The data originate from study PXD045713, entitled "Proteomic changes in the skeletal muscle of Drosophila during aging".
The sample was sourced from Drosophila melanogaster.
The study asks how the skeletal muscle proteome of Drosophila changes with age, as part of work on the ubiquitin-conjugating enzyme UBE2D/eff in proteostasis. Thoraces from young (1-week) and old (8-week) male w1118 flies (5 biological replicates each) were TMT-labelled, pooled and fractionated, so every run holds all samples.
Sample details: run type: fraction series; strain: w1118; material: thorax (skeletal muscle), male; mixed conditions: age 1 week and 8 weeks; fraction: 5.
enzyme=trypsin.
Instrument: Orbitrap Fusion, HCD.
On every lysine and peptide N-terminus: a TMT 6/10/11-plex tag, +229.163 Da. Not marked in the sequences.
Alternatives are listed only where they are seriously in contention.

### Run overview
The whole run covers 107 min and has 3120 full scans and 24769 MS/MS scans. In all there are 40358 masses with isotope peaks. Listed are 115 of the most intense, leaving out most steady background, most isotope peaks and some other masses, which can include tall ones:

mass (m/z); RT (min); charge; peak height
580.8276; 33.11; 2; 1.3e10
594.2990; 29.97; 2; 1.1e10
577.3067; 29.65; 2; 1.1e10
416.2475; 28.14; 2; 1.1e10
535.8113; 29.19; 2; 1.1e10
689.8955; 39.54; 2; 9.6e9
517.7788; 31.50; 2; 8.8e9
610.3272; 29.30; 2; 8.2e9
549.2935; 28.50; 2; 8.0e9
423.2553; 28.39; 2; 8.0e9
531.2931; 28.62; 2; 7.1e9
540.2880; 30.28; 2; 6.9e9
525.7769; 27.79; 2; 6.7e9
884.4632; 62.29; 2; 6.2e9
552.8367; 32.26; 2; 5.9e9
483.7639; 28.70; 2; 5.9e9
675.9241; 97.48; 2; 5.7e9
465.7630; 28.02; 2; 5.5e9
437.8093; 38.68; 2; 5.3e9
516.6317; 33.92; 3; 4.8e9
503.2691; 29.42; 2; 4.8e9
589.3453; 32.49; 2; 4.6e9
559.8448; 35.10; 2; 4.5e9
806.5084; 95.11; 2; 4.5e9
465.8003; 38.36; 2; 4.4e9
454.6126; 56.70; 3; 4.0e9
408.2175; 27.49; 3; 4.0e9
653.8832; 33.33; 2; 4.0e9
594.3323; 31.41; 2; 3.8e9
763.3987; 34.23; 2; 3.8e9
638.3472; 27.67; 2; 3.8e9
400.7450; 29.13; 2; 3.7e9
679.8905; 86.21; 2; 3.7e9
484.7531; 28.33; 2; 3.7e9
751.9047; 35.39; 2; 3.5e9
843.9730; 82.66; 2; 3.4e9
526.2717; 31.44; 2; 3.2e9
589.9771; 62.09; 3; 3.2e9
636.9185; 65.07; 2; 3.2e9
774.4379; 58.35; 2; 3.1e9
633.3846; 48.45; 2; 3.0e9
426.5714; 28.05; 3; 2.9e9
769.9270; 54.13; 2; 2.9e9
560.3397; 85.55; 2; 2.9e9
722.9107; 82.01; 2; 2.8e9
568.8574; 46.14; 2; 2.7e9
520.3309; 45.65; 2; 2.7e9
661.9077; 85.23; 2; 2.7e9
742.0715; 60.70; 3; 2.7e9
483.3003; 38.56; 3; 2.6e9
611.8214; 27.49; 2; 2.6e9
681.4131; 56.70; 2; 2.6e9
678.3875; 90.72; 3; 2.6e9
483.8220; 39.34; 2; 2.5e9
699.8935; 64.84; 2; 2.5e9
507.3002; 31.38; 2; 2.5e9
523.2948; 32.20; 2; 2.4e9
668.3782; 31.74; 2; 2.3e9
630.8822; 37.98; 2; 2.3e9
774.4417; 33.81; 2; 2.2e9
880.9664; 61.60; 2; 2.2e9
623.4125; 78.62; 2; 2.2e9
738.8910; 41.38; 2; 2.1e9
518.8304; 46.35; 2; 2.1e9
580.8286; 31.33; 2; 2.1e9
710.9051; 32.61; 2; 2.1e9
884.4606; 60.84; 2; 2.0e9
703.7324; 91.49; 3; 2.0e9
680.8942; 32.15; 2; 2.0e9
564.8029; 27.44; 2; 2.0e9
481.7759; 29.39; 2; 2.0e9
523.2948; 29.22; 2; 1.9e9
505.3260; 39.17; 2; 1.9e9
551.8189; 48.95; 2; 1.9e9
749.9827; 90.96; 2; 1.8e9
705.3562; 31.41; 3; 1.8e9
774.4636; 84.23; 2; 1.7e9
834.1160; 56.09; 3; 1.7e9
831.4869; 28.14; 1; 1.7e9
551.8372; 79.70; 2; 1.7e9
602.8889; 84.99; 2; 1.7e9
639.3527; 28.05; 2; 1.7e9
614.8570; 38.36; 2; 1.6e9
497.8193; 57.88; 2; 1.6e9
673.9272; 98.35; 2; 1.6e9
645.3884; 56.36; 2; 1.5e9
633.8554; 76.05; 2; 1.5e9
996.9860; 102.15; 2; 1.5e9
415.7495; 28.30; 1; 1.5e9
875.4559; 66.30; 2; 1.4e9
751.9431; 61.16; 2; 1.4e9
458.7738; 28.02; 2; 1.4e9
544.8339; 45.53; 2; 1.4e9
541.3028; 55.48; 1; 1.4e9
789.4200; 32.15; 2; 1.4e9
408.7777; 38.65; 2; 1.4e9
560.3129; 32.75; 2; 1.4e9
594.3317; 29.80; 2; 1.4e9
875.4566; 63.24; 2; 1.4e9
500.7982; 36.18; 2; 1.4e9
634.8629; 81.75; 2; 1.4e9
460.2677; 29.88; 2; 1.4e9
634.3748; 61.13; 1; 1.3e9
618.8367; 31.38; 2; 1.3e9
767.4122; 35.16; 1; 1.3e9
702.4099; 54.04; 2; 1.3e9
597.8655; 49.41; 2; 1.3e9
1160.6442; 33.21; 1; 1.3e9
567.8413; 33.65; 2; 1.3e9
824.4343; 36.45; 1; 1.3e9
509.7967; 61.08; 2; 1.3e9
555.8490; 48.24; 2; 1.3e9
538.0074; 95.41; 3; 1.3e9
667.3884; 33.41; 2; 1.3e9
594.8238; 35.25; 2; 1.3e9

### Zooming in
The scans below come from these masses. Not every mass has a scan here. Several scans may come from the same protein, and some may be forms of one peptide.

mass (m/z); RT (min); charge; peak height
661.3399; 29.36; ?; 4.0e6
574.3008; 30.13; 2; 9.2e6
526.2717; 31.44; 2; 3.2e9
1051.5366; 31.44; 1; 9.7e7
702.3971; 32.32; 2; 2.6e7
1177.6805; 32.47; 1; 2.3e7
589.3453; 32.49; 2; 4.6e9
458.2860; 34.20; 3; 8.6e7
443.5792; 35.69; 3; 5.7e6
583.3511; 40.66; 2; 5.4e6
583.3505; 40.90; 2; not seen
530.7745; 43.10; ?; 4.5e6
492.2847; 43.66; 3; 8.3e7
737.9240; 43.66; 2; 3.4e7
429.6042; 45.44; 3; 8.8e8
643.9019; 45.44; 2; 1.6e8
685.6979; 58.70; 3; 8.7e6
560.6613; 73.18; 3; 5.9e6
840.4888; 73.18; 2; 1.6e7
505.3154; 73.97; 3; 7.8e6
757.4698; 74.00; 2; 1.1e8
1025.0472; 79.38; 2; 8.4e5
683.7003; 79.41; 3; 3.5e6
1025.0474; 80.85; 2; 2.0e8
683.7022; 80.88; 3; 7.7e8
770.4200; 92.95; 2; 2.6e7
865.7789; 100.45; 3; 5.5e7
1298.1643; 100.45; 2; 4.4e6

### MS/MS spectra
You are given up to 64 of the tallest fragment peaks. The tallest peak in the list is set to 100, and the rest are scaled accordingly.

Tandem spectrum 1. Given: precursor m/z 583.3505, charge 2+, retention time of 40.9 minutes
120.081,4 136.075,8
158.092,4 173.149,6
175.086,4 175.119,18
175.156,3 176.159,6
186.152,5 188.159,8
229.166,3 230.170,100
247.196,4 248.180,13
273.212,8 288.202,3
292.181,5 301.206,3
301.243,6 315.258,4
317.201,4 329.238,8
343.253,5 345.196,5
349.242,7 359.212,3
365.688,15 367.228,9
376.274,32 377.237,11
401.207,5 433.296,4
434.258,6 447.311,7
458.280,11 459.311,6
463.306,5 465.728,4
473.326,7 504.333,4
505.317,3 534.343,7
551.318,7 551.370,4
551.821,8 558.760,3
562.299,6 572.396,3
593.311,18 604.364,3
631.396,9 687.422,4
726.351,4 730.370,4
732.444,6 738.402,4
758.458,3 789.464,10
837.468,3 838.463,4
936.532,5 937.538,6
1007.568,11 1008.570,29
Assigned peaks: y1 +K = 376.274, y2 +A = 447.311, y3 +S = 534.343, y5 +PT = 732.444, y6 +G = 789.464, b1 +F = 377.237, b2 +G = 434.258, a1 = 349.242, imm. F = 120.081, cleaved tag = 230.170
Candidate peptides: {"FGPTSAK": "good"}
Source protein: RE04047p (Q9VXA9, Q9VXA9)

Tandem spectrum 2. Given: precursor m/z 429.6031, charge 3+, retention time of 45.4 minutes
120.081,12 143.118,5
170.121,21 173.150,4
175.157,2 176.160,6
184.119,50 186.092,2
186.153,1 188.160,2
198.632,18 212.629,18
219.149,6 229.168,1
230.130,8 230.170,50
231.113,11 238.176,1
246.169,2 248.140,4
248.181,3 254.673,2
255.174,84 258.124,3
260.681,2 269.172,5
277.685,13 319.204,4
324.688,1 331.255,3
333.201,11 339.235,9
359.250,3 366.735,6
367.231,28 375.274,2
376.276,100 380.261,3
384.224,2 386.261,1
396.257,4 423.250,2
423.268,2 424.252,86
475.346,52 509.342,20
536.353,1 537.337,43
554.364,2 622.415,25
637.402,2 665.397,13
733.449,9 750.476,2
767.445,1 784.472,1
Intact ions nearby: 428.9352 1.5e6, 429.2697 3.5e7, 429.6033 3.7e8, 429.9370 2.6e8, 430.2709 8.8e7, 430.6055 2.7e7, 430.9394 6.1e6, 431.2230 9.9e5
Assigned peaks: y1 +K = 376.276, y2 +V = 475.346, y2^2+ = 238.176, y3 +F = 622.415, y4 +Q = 750.476, b1 +H = 367.231, b1^2+ = 184.119, b2 +G = 424.252, b2^2+ = 212.629, b3 +I = 537.337, b3^2+ = 269.172, b4 +Q = 665.397, b4^2+ = 333.201, y1-NH3 = 359.250, y4-NH3 = 733.449, b4-NH3^2+ = 324.688, a1 = 339.235, a2 = 396.257, a3 = 509.342, a4 = 637.402, imm. F = 120.081, cleaved tag = 230.170
Candidate peptides: {"HGIQFVK": "firm"}
Source protein: Hulk, isoform F (hlk, E1JGY6)

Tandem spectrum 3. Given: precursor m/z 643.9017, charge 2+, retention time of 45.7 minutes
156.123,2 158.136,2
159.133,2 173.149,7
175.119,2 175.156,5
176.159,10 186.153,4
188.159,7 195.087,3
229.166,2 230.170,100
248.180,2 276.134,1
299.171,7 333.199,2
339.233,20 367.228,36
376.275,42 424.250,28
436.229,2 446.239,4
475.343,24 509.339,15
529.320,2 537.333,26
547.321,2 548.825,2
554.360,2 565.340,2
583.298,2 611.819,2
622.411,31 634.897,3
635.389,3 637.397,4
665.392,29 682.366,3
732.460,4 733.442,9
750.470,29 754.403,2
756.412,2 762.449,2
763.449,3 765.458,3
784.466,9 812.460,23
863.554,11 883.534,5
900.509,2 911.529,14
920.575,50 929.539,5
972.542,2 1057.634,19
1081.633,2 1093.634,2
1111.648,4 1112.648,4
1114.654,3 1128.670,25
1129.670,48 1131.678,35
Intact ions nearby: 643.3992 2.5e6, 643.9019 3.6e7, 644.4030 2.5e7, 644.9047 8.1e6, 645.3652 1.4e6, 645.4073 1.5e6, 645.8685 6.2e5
Same neutral mass as scan 2, in a different charge state and at about the same time. Recurring here: that scan's b2, b3, b4, b4^2+, y1, y2, y3 and y4.
Assigned peaks: y1 +K = 376.275, y2 +V = 475.343, y3 +F = 622.411, y4 +Q = 750.470, y5 +I = 863.554, y6 +G = 920.575, b1 +H = 367.228, b2 +G = 424.250, b3 +I = 537.333, b4 +Q = 665.392, b4^2+ = 333.199, b5 +F = 812.460, b6 +V = 911.529, y4-H2O = 732.460, y4-NH3 = 733.442, a1 = 339.233, a3 = 509.339, a4 = 637.397, a5 = 784.466, a6 = 883.534, prec-H2O^2+ = 634.897, prec-NH3^2+ = 635.389, internal QF = 276.134, internal GIQ = 299.171, internal GIQF = 446.239, cleaved tag = 230.170
Candidate peptides: {"HGIQFVK": "firm"}
Source protein: Hulk, isoform F (hlk, E1JGY6)

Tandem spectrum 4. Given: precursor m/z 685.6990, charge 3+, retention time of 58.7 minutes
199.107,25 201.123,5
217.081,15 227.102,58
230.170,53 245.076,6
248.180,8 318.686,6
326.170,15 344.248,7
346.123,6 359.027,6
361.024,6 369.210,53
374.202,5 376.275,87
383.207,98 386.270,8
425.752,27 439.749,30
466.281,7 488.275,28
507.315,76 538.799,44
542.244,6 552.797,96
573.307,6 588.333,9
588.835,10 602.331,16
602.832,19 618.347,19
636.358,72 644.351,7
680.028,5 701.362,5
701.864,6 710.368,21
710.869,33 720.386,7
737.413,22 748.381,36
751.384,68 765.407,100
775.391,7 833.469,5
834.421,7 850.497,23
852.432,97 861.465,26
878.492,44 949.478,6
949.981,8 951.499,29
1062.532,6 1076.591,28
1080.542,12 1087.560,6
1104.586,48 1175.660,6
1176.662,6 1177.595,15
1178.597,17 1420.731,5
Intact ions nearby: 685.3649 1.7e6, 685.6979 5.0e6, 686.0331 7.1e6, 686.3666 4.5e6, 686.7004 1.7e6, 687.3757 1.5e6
Assigned peaks: y1 +K = 376.275, y2 +M = 507.315, y4 +DE = 751.384, y5 +T = 852.432, y6 +V = 951.499, y7 +E = 1080.542, y8 +P = 1177.595, b1 +R = 386.270, b3^2+ +YS = 318.686, b4 +E = 765.407, b4^2+ = 383.207, b5 +I = 878.492, b5^2+ = 439.749, b6^2+ +P = 488.275, b7 +E = 1104.586, b7^2+ = 552.797, b8^2+ +V = 602.331, b10^2+ +TD = 710.368, y3-H2O = 618.347, y5-H2O = 834.421, y7-H2O = 1062.532, b4-NH3 = 748.381, b4-H2O^2+ = 374.202, b5-NH3 = 861.465, b7-NH3 = 1087.560, b10-H2O^2+ = 701.362, a4 = 737.413, a5 = 850.497, a7 = 1076.591, prec-NH3^3+ = 680.028, internal PE-CO = 199.107, internal VT = 201.123, internal SE = 217.081, internal PE = 227.102, internal DE = 245.076, internal PEV = 326.170, internal TDE = 346.123, internal PEVTD = 542.244, cleaved tag = 230.170, b8^2+ isotope = 602.832, b10-H2O^2+ isotope = 701.864, b10^2+ isotope = 710.869, y8 isotope = 1178.597
Candidate peptides: {"RYSEIPEVTDEMK": "firm"}
Source protein: Hulk, isoform F (hlk, E1JGY6)

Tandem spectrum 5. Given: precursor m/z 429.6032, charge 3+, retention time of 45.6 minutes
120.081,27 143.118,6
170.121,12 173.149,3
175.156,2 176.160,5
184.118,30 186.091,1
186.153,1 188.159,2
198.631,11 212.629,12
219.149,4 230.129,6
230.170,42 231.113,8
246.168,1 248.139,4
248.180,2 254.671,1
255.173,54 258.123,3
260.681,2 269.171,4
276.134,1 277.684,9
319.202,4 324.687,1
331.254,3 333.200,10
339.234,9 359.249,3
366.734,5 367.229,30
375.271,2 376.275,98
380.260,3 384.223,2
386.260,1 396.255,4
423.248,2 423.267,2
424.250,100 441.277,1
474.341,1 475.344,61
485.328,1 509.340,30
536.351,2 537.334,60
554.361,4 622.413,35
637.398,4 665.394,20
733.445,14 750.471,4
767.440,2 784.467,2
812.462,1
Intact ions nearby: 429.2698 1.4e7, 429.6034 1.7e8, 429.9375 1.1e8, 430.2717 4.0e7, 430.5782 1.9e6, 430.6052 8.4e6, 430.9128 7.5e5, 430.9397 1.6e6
The same precursor as scan 2 and at about the same time. Recurring here: that scan's b3, b3^2+, b4, b4^2+, y1, y2, y3 and y4.
Assigned peaks: y1 +K = 376.275, y2 +V = 475.344, y3 +F = 622.413, y4 +Q = 750.471, b1 +H = 367.229, b1^2+ = 184.118, b2 +G = 424.250, b2^2+ = 212.629, b3 +I = 537.334, b3^2+ = 269.171, b4 +Q = 665.394, b4^2+ = 333.200, b5 +F = 812.462, y1-NH3 = 359.249, y4-NH3 = 733.445, b4-NH3^2+ = 324.687, a1 = 339.234, a2 = 396.255, a3 = 509.340, a4 = 637.398, a5 = 784.467, internal QF-CO = 248.139, internal QF = 276.134, imm. F = 120.081, cleaved tag = 230.170
Candidate peptides: {"HGIQFVK": "firm"}
Source protein: Hulk, isoform F (hlk, E1JGY6)

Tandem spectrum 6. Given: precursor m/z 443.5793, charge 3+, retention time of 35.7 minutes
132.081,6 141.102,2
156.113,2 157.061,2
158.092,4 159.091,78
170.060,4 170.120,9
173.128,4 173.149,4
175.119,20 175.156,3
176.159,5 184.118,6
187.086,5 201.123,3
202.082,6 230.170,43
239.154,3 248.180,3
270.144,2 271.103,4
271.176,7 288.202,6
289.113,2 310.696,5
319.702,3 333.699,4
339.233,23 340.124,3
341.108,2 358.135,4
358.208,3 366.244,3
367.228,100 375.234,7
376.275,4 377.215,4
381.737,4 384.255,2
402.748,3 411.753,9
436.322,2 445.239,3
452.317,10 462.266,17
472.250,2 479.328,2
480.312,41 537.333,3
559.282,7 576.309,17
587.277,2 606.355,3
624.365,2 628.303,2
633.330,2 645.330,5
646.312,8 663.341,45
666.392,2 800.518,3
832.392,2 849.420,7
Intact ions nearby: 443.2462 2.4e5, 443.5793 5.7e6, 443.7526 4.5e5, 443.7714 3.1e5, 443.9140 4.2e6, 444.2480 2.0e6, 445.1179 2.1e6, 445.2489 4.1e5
Assigned peaks: y1 +R = 175.119, y2 +I = 288.202, y3 +S = 375.234, y4 +S = 462.266, y5 +N = 576.309, y6 +S = 663.341, y7 +W = 849.420, b1 +H = 367.228, b1^2+ = 184.118, b2 +L = 480.312, b3 +W = 666.392, b3^2+ = 333.699, b4^2+ +S = 377.215, y1-NH3 = 158.092, y2-NH3 = 271.176, y3-NH3 = 358.208, y4-NH3 = 445.239, y5-NH3 = 559.282, y6-H2O = 645.330, y6-NH3 = 646.312, y7-NH3 = 832.392, a1 = 339.233, a2 = 452.317, internal SI-CO = 173.128, internal SI = 201.123, internal SN = 202.082, internal SNS-H2O = 271.103, internal SNS = 289.113, imm. W = 159.091, cleaved tag = 230.170
Candidate peptides: {"HLWSNSSIR": "firm"}
Source protein: Coenzyme Q8 (Coq8, Q9VYI6)

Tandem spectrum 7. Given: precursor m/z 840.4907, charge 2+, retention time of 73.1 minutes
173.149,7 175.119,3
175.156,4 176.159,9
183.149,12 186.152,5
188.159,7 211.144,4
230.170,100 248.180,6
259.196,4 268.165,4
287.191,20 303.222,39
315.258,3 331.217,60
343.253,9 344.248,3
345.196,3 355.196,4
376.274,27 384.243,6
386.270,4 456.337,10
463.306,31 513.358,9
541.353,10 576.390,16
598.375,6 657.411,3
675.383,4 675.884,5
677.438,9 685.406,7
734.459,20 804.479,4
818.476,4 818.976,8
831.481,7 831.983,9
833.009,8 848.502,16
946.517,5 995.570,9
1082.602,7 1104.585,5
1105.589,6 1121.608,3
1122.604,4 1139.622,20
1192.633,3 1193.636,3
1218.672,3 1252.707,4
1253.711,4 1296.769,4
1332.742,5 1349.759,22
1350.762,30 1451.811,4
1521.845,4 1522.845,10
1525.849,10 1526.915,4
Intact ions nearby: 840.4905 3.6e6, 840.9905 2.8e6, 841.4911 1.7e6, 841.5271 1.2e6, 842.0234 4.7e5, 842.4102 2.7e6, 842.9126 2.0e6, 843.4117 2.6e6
Assigned peaks: y1 +K = 376.274, y2 +S = 463.306, y3 +L = 576.390, y4 +T = 677.438, y5 +G = 734.459, y6 +N = 848.502, y7 +F = 995.570, y8 +S = 1082.602, y9 +G = 1139.622, y10 +I = 1252.707, y11 +P = 1349.759, y11^2+ = 675.383, b1 +T = 331.217, b3 +PI = 541.353, b4 +G = 598.375, b5 +S = 685.406, b7 +FN = 946.517, b9 +GT = 1104.585, y9-H2O = 1121.608, y9-NH3 = 1122.604, y11-NH3 = 1332.742, a1 = 303.222, a3 = 513.358, a5 = 657.411, prec-H2O^2+ = 831.481, internal PI-CO = 183.149, internal PI = 211.144, internal PIG = 268.165, internal PIGS = 355.196, cleaved tag = 230.170, y11^2+ isotope = 675.884, prec-H2O^2+ isotope = 831.983, b9 isotope = 1105.589, y10 isotope = 1253.711, y11 isotope = 1350.762
Candidate peptides: {"TPIGSFNGTLSK": "firm"}
Source protein: FI23938p1 (CG9149-RA, T1W0I3)

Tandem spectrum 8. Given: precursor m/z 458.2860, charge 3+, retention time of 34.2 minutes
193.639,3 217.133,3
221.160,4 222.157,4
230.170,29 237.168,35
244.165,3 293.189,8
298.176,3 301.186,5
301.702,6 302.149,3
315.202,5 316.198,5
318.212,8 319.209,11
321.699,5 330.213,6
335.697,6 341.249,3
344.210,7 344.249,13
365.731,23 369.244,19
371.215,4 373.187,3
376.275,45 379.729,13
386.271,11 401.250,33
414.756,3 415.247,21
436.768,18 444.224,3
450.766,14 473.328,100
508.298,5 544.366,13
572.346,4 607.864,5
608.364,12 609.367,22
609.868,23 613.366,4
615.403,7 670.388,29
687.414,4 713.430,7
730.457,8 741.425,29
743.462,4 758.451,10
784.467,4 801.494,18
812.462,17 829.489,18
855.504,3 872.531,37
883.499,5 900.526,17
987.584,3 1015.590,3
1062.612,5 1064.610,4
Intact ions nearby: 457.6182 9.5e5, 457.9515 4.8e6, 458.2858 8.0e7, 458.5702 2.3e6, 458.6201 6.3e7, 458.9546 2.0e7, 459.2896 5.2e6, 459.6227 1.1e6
Assigned peaks: y1 +K = 376.275, y2 +P = 473.328, y2^2+ = 237.168, y3 +A = 544.366, y4 +A = 615.403, b7 = 900.526, b7-NH3 = 883.499, cleaved tag = 230.170
Candidate peptides: {"MNIGIAAPK": "speculative"}
Source protein: Diacylglycerol kinase 1 (Dgk, Q01583), if the peptide is right

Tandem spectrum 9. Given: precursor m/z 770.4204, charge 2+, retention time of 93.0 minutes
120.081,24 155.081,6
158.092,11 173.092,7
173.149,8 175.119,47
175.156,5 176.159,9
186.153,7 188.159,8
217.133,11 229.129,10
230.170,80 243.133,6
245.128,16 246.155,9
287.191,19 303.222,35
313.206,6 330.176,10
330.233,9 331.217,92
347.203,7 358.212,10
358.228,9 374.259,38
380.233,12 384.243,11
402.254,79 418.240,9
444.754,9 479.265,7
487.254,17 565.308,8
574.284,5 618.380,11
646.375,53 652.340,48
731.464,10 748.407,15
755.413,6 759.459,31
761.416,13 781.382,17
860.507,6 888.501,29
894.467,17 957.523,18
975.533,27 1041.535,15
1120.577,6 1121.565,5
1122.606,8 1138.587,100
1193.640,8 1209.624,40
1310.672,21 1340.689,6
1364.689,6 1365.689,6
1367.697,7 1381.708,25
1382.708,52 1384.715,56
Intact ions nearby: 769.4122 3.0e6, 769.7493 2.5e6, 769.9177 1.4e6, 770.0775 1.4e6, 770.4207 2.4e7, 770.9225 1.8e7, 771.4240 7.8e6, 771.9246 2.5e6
Assigned peaks: y1 +R = 175.119, y2 +A = 246.155, y3 +T = 347.203, y4 +A = 418.240, y5 +F = 565.308, y6 +S = 652.340, y7 +E = 781.382, y8 +L = 894.467, y9 +F = 1041.535, y10 +P = 1138.587, y11 +A = 1209.624, b1 +T = 331.217, b2 +A = 402.254, b4 +PF = 646.375, b5 +L = 759.459, b6 +E = 888.501, b7 +S = 975.533, b8 +F = 1122.606, b9 +A = 1193.640, y1-NH3 = 158.092, y2-NH3 = 229.129, y3-NH3 = 330.176, y10-H2O = 1120.577, y10-NH3 = 1121.565, b2-H2O = 384.243, b7-H2O = 957.523, a1 = 303.222, a2 = 374.259, a4 = 618.380, a5 = 731.464, a6 = 860.507, prec-H2O^2+ = 761.416, internal AT-H2O = 155.081, internal AT = 173.092, internal PF-CO = 217.133, internal LE = 243.133, internal PF = 245.128, internal PFL = 358.212, internal PFLE = 487.254, internal PFLES = 574.284, imm. F = 120.081, cleaved tag = 230.170
Candidate peptides: {"TAPFLESFATAR": "firm"}
Source protein: Multidrug resistance protein homolog 65 (Mdr65, Q00748)

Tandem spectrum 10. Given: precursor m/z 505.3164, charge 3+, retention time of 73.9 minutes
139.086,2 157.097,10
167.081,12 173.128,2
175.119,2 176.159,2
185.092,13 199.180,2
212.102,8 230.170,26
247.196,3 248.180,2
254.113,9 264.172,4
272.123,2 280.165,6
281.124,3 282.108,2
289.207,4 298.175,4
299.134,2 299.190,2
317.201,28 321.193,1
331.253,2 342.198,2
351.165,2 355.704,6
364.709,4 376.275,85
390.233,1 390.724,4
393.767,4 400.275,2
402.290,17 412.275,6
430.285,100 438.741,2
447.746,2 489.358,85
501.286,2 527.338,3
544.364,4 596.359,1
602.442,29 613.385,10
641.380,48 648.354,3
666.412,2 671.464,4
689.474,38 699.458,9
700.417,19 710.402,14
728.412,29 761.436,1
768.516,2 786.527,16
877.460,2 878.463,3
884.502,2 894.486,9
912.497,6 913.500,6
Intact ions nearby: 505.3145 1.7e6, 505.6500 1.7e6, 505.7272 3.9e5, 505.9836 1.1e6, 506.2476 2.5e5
Assigned peaks: y1 +K = 376.275, y2 +L = 489.358, y3 +L = 602.442, y4 +S = 689.474, y5 +P = 786.527, y5^2+ = 393.767, b1 +S = 317.201, b2 +L = 430.285, b3 +P = 527.338, b4 +N = 641.380, b5 +S = 728.412, b7 +PS = 912.497, y4-H2O = 671.464, y5-H2O = 768.516, b2-H2O = 412.275, b5-H2O = 710.402, b7-H2O = 894.486, a1 = 289.207, a2 = 402.290, a4 = 613.385, a5 = 700.417, a7 = 884.502, internal SP-CO = 157.097, internal SP-H2O = 167.081, internal SP = 185.092, internal PN = 212.102, internal SPS-H2O = 254.113, internal SPS = 272.123, internal PSL-H2O = 280.165, internal PNS-H2O = 281.124, internal PSL = 298.175, internal PNS = 299.134, cleaved tag = 230.170, b7 isotope = 913.500
Candidate peptides: {"SLPNSPSLLK": "firm"}
Source protein: a variant or close relative of Electrogenic aspartate/glutamate antiporter Aralar, mitochondrial (Aralar, Q9VA73)

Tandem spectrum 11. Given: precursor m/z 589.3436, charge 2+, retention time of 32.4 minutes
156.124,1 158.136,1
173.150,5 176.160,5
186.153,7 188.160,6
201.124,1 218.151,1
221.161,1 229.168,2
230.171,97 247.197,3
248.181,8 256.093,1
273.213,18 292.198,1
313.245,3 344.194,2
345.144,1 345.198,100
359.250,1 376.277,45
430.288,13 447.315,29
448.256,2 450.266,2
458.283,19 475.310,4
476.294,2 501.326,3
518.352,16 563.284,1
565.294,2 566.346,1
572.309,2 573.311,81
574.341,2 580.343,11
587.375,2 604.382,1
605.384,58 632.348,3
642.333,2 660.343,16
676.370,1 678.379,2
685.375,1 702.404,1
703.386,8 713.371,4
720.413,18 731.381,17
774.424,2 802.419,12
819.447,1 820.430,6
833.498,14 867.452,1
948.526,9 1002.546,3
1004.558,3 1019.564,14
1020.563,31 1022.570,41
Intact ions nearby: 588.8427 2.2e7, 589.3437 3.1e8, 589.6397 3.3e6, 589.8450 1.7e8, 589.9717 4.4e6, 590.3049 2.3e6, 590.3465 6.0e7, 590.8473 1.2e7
Assigned peaks: y1 +K = 376.277, y2 +A = 447.315, y3 +A = 518.352, y4 +S = 605.384, y5 +D = 720.413, y6 +I = 833.498, b1 +D = 345.198, b2 +I = 458.283, b3 +D = 573.311, b4 +S = 660.343, b5 +A = 731.381, b6 +A = 802.419, y1-NH3 = 359.250, y3-NH3 = 501.326, y4-H2O = 587.375, y5-H2O = 702.404, y5-NH3 = 703.386, b4-H2O = 642.333, b5-H2O = 713.371, a2 = 430.288, a4 = 632.348, a6 = 774.424, prec-H2O^2+ = 580.343, internal DSAA = 345.144, cleaved tag = 230.171
Candidate peptides: {"DIDSAAK": "firm"}
Source protein: ATPase protein 9 (ATPsynC, Q6NN09)

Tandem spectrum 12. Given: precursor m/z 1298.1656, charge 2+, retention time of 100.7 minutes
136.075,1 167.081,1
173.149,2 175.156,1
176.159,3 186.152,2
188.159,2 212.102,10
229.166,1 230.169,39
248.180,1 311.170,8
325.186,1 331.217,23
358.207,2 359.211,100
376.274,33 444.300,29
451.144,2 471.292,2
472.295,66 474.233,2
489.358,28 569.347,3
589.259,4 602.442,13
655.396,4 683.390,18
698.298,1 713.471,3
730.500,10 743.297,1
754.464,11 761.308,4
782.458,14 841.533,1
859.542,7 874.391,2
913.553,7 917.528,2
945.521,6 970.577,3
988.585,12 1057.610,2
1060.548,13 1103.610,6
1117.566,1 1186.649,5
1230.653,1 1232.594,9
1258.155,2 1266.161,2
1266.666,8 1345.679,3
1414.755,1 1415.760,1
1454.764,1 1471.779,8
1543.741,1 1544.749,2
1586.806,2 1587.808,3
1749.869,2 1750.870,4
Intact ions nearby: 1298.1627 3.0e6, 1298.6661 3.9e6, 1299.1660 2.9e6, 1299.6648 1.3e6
Assigned peaks: y1 +K = 376.274, y2 +L = 489.358, y3 +I = 602.442, y4 +Q = 730.500, y5 +E = 859.542, y6 +E = 988.585, y7 +D = 1103.610, b1 +E = 359.211, b2 +I = 472.295, b3 +P = 569.347, b4 +N = 683.390, b5 +V = 782.458, b6 +Y = 945.521, b7 +D = 1060.548, b8 +G = 1117.566, b9 +D = 1232.594, b10 +L = 1345.679, y4-NH3 = 713.471, y5-H2O = 841.533, y6-H2O = 970.577, y8-CH4SO = 1186.649, y10-CH4SO = 1414.755, y11-CH4SO = 1471.779, y12-CH4SO = 1586.806, y13-CH4SO = 1749.869, b12-CH4SO = 1543.741, a1 = 331.217, a2 = 444.300, a4 = 655.396, a5 = 754.464, a6 = 917.528, prec-CH4SO^2+ = 1266.161, internal PN = 212.102, internal PNV = 311.170, internal IPN = 325.186, internal YDGD = 451.144, internal PNVY = 474.233, internal PNVYD = 589.259, imm. Y = 136.075, cleaved tag = 230.169, y10-CH4SO isotope = 1415.760, b12-CH4SO isotope = 1544.749, y12-CH4SO isotope = 1587.808, y13-CH4SO isotope = 1750.870
Candidate peptides: {"EIPNVYDGDLM[Oxidation]DEEQILK": "firm"}
Source protein: Hulk, isoform F (hlk, E1JGY6)

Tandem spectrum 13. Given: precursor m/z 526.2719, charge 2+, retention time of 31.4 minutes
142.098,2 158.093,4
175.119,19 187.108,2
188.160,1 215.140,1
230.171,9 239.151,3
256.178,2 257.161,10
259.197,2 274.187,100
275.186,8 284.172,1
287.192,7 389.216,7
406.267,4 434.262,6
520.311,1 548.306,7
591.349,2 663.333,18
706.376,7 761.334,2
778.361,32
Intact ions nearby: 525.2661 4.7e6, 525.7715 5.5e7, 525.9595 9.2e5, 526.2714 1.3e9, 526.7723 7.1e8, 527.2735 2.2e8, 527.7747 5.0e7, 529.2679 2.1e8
Assigned peaks: y1 +R = 175.119, y2 +V = 274.187, y3 +D = 389.216, b1 +G = 287.192, b2 +F = 434.262, b3 +N = 548.306, b4 +D = 663.333, b5 +D = 778.361, y1-NH3 = 158.093, y2-H2O = 256.178, y2-NH3 = 257.161, b5-NH3 = 761.334, a1 = 259.197, a2 = 406.267, a3 = 520.311, cleaved tag = 230.171
Candidate peptides: {"GFNDDVR": "firm"}
Source protein: MICOS complex subunit Mic60 (Mitofilin, P91928)

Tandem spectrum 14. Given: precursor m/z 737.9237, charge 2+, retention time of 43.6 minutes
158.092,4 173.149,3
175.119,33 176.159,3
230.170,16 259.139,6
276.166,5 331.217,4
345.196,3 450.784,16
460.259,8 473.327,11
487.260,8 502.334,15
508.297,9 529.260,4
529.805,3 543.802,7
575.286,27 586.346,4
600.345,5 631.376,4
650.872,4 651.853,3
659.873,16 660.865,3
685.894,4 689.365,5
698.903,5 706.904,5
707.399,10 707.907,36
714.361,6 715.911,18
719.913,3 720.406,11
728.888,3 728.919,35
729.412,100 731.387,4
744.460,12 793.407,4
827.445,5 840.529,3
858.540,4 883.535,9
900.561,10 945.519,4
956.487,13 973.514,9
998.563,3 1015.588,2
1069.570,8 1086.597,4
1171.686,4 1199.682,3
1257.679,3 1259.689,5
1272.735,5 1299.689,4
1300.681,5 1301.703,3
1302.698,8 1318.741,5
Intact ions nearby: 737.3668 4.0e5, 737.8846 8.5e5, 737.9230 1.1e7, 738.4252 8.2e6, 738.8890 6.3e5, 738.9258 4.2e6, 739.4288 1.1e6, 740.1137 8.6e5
Assigned peaks: y1 +R = 175.119, y2 +T = 276.166, y4 +LI = 502.334, y5 +E = 631.376, y6 +I = 744.460, y7 +R = 900.561, y7^2+ = 450.784, y8 +D = 1015.588, y8^2+ = 508.297, b1 +T = 331.217, b2 +E = 460.259, b3 +D = 575.286, b4 +R = 731.387, b6 +IE = 973.514, b6^2+ = 487.260, b7 +L = 1086.597, b7^2+ = 543.802, b8 +I = 1199.682, b8^2+ = 600.345, b9^2+ +T = 650.872, y1-NH3 = 158.092, y2-NH3 = 259.139, y7-NH3 = 883.535, y8-NH3 = 998.563, b4-NH3 = 714.361, b5-NH3 = 827.445, b6-NH3 = 956.487, b7-NH3 = 1069.570, a6 = 945.519, a8 = 1171.686, prec-H2O^2+ = 728.919, prec-NH3^2+ = 729.412, cleaved tag = 230.170
Candidate peptides: {"TEDRIELITR": "firm"}
Source protein: Hulk, isoform F (hlk, E1JGY6)

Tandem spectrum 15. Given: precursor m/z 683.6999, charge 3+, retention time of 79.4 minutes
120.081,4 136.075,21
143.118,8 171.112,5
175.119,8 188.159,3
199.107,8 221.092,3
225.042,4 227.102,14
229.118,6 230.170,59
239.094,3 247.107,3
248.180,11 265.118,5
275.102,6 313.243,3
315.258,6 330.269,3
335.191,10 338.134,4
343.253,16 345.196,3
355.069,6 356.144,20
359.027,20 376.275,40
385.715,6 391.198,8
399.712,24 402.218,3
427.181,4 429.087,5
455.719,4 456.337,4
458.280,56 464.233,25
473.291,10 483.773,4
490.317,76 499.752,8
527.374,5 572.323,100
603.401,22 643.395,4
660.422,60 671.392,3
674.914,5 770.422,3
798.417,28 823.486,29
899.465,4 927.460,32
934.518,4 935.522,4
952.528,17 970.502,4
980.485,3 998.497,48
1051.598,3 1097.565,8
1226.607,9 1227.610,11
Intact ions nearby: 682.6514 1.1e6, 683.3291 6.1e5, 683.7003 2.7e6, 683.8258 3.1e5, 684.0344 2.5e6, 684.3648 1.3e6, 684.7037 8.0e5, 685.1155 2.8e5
Assigned peaks: y1 +K = 376.275, y2 +N = 490.317, y3 +I = 603.401, y4 +G = 660.422, y5 +Y = 823.486, y6 +E = 952.528, y7 +V = 1051.598, b1 +I = 343.253, b2 +D = 458.280, b3 +N = 572.323, b5 +PE = 798.417, b6 +E = 927.460, b7 +A = 998.497, b8 +V = 1097.565, b9 +E = 1226.607, y2-NH3 = 473.291, y4-NH3 = 643.395, y6-H2O = 934.518, b7-H2O = 980.485, a1 = 315.258, a5 = 770.422, a6 = 899.465, a7 = 970.502, internal AV-CO = 143.118, internal AV = 171.112, internal PE-CO = 199.107, internal YG = 221.092, internal PE = 227.102, internal VE = 229.118, internal PEE-H2O = 338.134, internal PEE = 356.144, internal PEEA = 427.181, imm. Y = 136.075, cleaved tag = 230.170, y6-H2O isotope = 935.522, b9 isotope = 1227.610
Candidate peptides: {"IDNPEEAVEYGINK": "firm"}
Source protein: Hulk, isoform F (hlk, E1JGY6)

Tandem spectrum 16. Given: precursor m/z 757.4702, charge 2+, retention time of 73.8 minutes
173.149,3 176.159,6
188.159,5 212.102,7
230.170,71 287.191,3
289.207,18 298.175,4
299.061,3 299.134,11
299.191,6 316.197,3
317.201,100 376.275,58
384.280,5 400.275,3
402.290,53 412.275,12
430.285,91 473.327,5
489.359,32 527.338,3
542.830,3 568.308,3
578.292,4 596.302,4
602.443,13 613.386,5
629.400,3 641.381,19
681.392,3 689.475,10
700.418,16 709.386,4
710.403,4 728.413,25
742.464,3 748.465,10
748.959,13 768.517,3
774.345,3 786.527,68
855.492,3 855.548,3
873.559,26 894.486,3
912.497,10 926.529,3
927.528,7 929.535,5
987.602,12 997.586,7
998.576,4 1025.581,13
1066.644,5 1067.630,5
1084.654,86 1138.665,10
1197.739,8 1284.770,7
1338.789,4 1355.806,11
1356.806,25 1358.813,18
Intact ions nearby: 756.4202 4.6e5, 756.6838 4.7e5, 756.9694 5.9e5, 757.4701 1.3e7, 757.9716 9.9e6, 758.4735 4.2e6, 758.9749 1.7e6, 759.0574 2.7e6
The same neutral mass as scan 10, at another charge and at about the same time. Recurring here: that scan's b4, b5, b7, y1, y2, y3, y4 and y5.
Assigned peaks: y1 +K = 376.275, y2 +L = 489.359, y3 +L = 602.443, y4 +S = 689.475, y5 +P = 786.527, y6 +S = 873.559, y7 +N = 987.602, y8 +P = 1084.654, y8^2+ = 542.830, y9 +L = 1197.739, b1 +S = 317.201, b2 +L = 430.285, b3 +P = 527.338, b4 +N = 641.381, b5 +S = 728.413, b7 +PS = 912.497, b8 +L = 1025.581, b9 +L = 1138.665, y5-H2O = 768.517, y6-H2O = 855.548, y8-H2O = 1066.644, y8-NH3 = 1067.630, b2-H2O = 412.275, b5-H2O = 710.403, b7-H2O = 894.486, a1 = 289.207, a2 = 402.290, a4 = 613.386, a5 = 700.418, a8 = 997.586, prec-H2O^2+ = 748.465, prec-NH3^2+ = 748.959, internal PN = 212.102, internal PSL = 298.175, internal PNS = 299.134, internal PNSPSL = 596.302, cleaved tag = 230.170
Candidate peptides: {"SLPNSPSLLK": "firm"}
Source protein: a variant or close relative of Electrogenic aspartate/glutamate antiporter Aralar, mitochondrial (Aralar, Q9VA73)

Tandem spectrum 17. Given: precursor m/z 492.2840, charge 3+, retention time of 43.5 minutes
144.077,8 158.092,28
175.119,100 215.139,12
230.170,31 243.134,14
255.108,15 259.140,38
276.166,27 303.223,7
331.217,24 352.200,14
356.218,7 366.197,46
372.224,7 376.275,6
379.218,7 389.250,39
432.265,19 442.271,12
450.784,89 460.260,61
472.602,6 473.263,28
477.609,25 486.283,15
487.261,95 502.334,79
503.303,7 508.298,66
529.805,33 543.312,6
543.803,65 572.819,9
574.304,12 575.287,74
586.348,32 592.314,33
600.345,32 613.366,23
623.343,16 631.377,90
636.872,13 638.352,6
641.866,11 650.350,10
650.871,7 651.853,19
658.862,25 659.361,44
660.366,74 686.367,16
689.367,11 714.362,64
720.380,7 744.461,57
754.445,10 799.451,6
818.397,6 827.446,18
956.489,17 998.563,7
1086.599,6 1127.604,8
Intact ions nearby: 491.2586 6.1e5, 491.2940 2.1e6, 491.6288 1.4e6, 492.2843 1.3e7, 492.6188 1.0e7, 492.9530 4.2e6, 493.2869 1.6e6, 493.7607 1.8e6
Same neutral mass as scan 14, in a different charge state and at about the same time. Recurring here: that scan's b9^2+, y1, y2, y4, y5, y6, y7^2+ and y8^2+.
Assigned peaks: y1 +R = 175.119, y2 +T = 276.166, y3 +I = 389.250, y4 +L = 502.334, y5 +E = 631.377, y6 +I = 744.461, y7^2+ +R = 450.784, y8^2+ +D = 508.298, y9^2+ +E = 572.819, b1 +T = 331.217, b2 +E = 460.260, b3 +D = 575.287, b4^2+ +R = 366.197, b6^2+ +IE = 487.261, b7 +L = 1086.599, b7^2+ = 543.803, b8^2+ +I = 600.345, b9^2+ +T = 650.871, y1-NH3 = 158.092, y2-NH3 = 259.140, y3-NH3 = 372.224, y5-H2O = 613.366, y7-NH3^2+ = 442.271, y8-NH3 = 998.563, y9-NH3 = 1127.604, b4-NH3 = 714.362, b5-NH3 = 827.446, b6-NH3 = 956.489, b9-H2O^2+ = 641.866, a1 = 303.223, a2 = 432.265, prec-H2O^3+ = 486.283, internal IT = 215.139, internal IE = 243.134, internal IEL = 356.218, cleaved tag = 230.170
Candidate peptides: {"TEDRIELITR": "firm"}
Source protein: Hulk, isoform F (hlk, E1JGY6)

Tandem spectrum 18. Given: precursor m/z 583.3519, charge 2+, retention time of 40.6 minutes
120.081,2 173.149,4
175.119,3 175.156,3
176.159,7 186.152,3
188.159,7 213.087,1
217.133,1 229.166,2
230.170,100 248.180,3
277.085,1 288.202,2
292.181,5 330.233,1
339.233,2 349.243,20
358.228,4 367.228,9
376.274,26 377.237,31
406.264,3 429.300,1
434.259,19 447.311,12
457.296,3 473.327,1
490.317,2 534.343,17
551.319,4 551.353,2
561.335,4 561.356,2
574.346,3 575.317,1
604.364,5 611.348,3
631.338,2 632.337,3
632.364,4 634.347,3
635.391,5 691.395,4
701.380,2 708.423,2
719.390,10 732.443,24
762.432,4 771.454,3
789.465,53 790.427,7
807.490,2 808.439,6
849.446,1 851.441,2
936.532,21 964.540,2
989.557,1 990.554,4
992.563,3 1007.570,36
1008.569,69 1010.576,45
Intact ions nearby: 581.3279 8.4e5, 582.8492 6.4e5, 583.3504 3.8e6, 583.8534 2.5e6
Same precursor as scan 1 and at about the same time. Shared peaks include scan 1's b1, b2, y1, y2, y3, y5 and y6.
Assigned peaks: y1 +K = 376.274, y2 +A = 447.311, y3 +S = 534.343, y4 +T = 635.391, y5 +P = 732.443, y6 +G = 789.465, b1 +F = 377.237, b2 +G = 434.259, b4 +PT = 632.364, b5 +S = 719.390, b6 +A = 790.427, y2-H2O = 429.300, y6-H2O = 771.454, b5-H2O = 701.380, a1 = 349.243, a2 = 406.264, a4 = 604.364, a5 = 691.395, a6 = 762.432, prec-H2O^2+ = 574.346, imm. F = 120.081, cleaved tag = 230.170
Candidate peptides: {"FGPTSAK": "firm"}
Source protein: RE04047p (Q9VXA9, Q9VXA9)

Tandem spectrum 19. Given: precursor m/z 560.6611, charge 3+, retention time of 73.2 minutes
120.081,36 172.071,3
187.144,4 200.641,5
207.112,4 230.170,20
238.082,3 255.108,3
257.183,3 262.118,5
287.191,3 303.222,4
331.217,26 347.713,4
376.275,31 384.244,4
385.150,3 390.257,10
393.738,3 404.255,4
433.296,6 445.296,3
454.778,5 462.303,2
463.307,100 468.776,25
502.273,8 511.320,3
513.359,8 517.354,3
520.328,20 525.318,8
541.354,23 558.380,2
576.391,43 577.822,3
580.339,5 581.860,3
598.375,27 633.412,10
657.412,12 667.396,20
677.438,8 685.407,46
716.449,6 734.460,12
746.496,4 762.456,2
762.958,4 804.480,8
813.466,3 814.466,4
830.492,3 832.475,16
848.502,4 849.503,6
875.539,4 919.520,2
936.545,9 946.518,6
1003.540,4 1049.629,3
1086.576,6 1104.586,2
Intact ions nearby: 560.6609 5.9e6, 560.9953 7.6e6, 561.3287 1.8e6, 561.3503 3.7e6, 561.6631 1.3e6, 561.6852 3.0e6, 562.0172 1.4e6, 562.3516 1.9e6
The same neutral mass as scan 7, at another charge and at about the same time. The peaks in common include scan 7's b7, b9, y1, y2, y3, y4, y5 and y6.
Assigned peaks: y1 +K = 376.275, y2 +S = 463.307, y3 +L = 576.391, y4 +T = 677.438, y5 +G = 734.460, y6 +N = 848.502, b1 +T = 331.217, b3 +PI = 541.354, b4 +G = 598.375, b5 +S = 685.407, b6 +F = 832.475, b7 +N = 946.518, b8 +G = 1003.540, b9 +T = 1104.586, y2-H2O = 445.296, y3-H2O = 558.380, y5-H2O = 716.449, y6-H2O = 830.492, b5-H2O = 667.396, b6-H2O = 814.466, b9-H2O = 1086.576, a1 = 303.222, a3 = 513.359, a5 = 657.412, a6 = 804.480, internal NG = 172.071, internal FN = 262.118, imm. F = 120.081, cleaved tag = 230.170
Candidate peptides: {"TPIGSFNGTLSK": "firm"}
Source protein: FI23938p1 (CG9149-RA, T1W0I3)

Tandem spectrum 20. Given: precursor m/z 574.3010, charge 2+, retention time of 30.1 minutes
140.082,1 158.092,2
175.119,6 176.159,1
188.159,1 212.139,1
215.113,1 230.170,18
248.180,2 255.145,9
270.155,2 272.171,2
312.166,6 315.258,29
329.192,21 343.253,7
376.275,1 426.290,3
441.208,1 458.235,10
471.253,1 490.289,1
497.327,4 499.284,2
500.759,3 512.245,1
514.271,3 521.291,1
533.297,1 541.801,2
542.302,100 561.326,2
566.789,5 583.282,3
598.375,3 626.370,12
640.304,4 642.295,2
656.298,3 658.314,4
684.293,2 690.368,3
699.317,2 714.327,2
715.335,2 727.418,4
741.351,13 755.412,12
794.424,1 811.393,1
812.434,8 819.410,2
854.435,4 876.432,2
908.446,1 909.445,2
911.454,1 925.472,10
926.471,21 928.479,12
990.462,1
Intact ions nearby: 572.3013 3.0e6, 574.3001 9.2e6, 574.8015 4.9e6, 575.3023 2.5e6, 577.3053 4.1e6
Assigned peaks: y1 +R = 175.119, y2 +P = 272.171, y3 +G = 329.192, y4 +E = 458.235, y6 +AE = 658.314, b1 +I = 343.253, b2 +M[Oxidation] = 490.289, b3 +A = 561.326, b4 +E = 690.368, b5 +E = 819.410, b6 +G = 876.432, y1-NH3 = 158.092, y2-NH3 = 255.145, y3-NH3 = 312.166, y4-NH3 = 441.208, y6-H2O = 640.304, y7-CH4SO = 741.351, b2-CH4SO = 426.290, b3-CH4SO = 497.327, b4-CH4SO = 626.370, b5-CH4SO = 755.412, b6-CH4SO = 812.434, a1 = 315.258, prec-CH4SO^2+ = 542.302, cleaved tag = 230.170
Candidate peptides: {"IM[Oxidation]AEEGPR": "firm"}
Source protein: Electrogenic aspartate/glutamate antiporter Aralar, mitochondrial (Aralar, Q9VA73)

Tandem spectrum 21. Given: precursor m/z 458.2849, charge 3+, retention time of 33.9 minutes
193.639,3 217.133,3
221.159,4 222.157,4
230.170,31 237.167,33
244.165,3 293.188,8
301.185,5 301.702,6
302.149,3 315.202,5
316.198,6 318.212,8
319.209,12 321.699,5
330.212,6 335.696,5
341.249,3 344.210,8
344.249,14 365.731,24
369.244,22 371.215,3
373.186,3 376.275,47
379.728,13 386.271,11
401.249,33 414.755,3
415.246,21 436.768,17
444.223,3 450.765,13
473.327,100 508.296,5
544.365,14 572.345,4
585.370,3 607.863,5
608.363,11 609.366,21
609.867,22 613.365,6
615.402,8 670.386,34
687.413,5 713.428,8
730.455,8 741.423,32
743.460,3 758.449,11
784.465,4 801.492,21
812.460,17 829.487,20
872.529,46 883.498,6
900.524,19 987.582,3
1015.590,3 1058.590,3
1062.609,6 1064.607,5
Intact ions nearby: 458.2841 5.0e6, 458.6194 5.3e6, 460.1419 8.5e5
Assigned peaks: y1 +K = 376.275, y2 +P = 473.327, y2^2+ = 237.167, y3 +A = 544.365, y4 +A = 615.402, b6 = 829.487, b7 +A = 900.524, cleaved tag = 230.170
Candidate peptides: {"MNIGIAAPK": "speculative"}
Source protein: Diacylglycerol kinase 1 (Dgk, Q01583), if the peptide is right

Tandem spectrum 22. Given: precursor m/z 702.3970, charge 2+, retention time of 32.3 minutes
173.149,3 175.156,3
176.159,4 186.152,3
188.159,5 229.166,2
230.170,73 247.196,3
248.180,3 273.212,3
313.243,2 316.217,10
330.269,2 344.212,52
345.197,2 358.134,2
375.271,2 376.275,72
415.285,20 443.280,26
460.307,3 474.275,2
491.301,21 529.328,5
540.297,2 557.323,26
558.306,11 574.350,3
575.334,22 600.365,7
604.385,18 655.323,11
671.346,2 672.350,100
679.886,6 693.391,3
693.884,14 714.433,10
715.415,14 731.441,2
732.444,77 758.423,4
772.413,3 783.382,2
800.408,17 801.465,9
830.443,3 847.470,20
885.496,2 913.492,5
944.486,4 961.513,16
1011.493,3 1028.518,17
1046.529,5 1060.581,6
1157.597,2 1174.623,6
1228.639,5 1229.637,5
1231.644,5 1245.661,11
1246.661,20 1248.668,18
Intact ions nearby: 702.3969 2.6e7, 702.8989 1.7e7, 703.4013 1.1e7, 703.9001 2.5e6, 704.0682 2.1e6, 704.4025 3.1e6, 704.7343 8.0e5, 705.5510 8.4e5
Assigned peaks: y1 +K = 376.275, y2 +D = 491.301, y3 +I = 604.385, y4 +Q = 732.444, y5 +D = 847.470, y6 +N = 961.513, y7 +V = 1060.581, b1 +N = 344.212, b2 +V = 443.280, b3 +N = 557.323, b4 +D = 672.350, b5 +Q = 800.408, b6 +I = 913.492, b7 +D = 1028.518, y2-NH3 = 474.275, y4-H2O = 714.433, y4-NH3 = 715.415, y5-NH3 = 830.443, y6-NH3 = 944.486, b3-NH3 = 540.297, b4-NH3 = 655.323, b5-NH3 = 783.382, b7-NH3 = 1011.493, a1 = 316.217, a2 = 415.285, a3 = 529.328, a5 = 772.413, a6 = 885.496, prec-H2O^2+ = 693.391, prec-NH3^2+ = 693.884, internal NDQ = 358.134, cleaved tag = 230.170
Candidate peptides: {"NVNDQIDK": "firm"}
Source protein: MICOS complex subunit Mic60 (Mitofilin, P91928)

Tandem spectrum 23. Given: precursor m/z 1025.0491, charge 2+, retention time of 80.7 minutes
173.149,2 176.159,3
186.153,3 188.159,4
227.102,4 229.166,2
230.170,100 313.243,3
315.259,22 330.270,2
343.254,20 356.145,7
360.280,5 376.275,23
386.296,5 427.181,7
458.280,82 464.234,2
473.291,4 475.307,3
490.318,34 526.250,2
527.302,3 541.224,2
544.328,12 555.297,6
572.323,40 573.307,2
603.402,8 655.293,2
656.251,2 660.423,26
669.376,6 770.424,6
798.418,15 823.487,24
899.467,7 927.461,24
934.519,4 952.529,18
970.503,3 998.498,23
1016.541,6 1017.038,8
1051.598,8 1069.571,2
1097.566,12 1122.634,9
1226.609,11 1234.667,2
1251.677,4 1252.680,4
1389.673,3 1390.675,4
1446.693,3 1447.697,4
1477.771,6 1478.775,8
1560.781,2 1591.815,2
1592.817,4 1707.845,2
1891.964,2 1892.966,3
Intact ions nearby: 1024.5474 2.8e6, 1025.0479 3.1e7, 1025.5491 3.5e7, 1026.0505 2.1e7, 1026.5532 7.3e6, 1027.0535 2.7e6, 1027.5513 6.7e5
The same neutral mass as scan 15, at another charge. Shared peaks include that scan's b9, y1, y2, y3, y4, y5, y6 and y7.
Assigned peaks: y1 +K = 376.275, y2 +N = 490.318, y3 +I = 603.402, y4 +G = 660.423, y5 +Y = 823.487, y6 +E = 952.529, y7 +V = 1051.598, y8 +A = 1122.634, y9 +E = 1251.677, y11 +PE = 1477.771, y12 +N = 1591.815, b1 +I = 343.254, b2 +D = 458.280, b3 +N = 572.323, b4 +P = 669.376, b5 +E = 798.418, b6 +E = 927.461, b7 +A = 998.498, b8 +V = 1097.566, b9 +E = 1226.609, b10 +Y = 1389.673, b11 +G = 1446.693, y2-NH3 = 473.291, y6-H2O = 934.519, b3-NH3 = 555.297, a1 = 315.259, a3 = 544.328, a5 = 770.424, a6 = 899.467, a7 = 970.503, a8 = 1069.571, prec-NH3^2+ = 1016.541, internal PE = 227.102, internal PEE = 356.145, internal PEEA = 427.181, internal PEEAV = 526.250, internal PEEAVE = 655.293, cleaved tag = 230.170, prec-NH3^2+ isotope = 1017.038, y9 isotope = 1252.680, b10 isotope = 1390.675, b11 isotope = 1447.697, y11 isotope = 1478.775
Candidate peptides: {"IDNPEEAVEYGINK": "firm"}
Source protein: Hulk, isoform F (hlk, E1JGY6)

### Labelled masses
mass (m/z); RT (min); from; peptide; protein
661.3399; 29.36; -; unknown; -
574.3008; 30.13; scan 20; IM[Oxidation]AEEGPR; Aralar
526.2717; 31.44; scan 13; GFNDDVR; Mitofilin
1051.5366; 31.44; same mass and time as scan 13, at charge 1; GFNDDVR; Mitofilin
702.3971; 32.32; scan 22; NVNDQIDK; Mitofilin
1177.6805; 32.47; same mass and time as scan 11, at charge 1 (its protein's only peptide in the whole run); DIDSAAK; ATPsynC (rests on one peptide)
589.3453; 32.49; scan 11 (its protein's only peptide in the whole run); DIDSAAK; ATPsynC (rests on one peptide)
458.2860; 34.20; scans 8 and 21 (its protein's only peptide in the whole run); MNIGIAAPK (only a guess); Dgk, if the peptide is right (rests on one peptide)
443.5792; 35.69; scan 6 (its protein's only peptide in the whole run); HLWSNSSIR; Coq8 (rests on one peptide)
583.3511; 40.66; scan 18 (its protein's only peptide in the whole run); FGPTSAK; Q9VXA9 (rests on one peptide)
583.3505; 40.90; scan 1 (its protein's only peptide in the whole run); FGPTSAK; Q9VXA9 (rests on one peptide)
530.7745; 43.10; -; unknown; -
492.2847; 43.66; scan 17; TEDRIELITR; hlk
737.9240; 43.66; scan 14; TEDRIELITR; hlk
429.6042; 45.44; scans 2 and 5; HGIQFVK; hlk
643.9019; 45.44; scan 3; HGIQFVK; hlk
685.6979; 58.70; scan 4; RYSEIPEVTDEMK; hlk
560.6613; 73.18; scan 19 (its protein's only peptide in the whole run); TPIGSFNGTLSK; FI23938p1 (T1W0I3) (rests on one peptide)
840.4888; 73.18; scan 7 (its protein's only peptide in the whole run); TPIGSFNGTLSK; FI23938p1 (T1W0I3) (rests on one peptide)
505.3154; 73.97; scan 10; SLPNSPSLLK; a variant or close relative of Aralar
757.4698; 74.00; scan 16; SLPNSPSLLK; a variant or close relative of Aralar
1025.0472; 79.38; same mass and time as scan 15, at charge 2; IDNPEEAVEYGINK; hlk
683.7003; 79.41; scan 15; IDNPEEAVEYGINK; hlk
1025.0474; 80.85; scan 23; IDNPEEAVEYGINK; hlk
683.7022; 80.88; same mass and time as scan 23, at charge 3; IDNPEEAVEYGINK; hlk
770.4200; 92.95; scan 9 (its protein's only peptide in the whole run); TAPFLESFATAR; Mdr65 (rests on one peptide)
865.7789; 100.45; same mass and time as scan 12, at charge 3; EIPNVYDGDLM[Oxidation]DEEQILK; hlk
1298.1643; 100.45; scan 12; EIPNVYDGDLM[Oxidation]DEEQILK; hlk

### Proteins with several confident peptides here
- Scans 2, 3, 4, 5, 12, 14, 15, 17 and 23: 5 peptides of Hulk, isoform F (hlk, E1JGY6). These scans cover residues 325-331, 355-372, 437-450, 589-601 and 1421-1430 of its 1786 residues.
- Scans 10, 16 and 20: 2 peptides of Electrogenic aspartate/glutamate antiporter Aralar, mitochondrial (Aralar, Q9VA73) or of its close relatives.
- Scans 13 and 22: 2 peptides of MICOS complex subunit Mic60 (Mitofilin, P91928). These scans cover residues 128-135 and 250-256 of its 739 residues.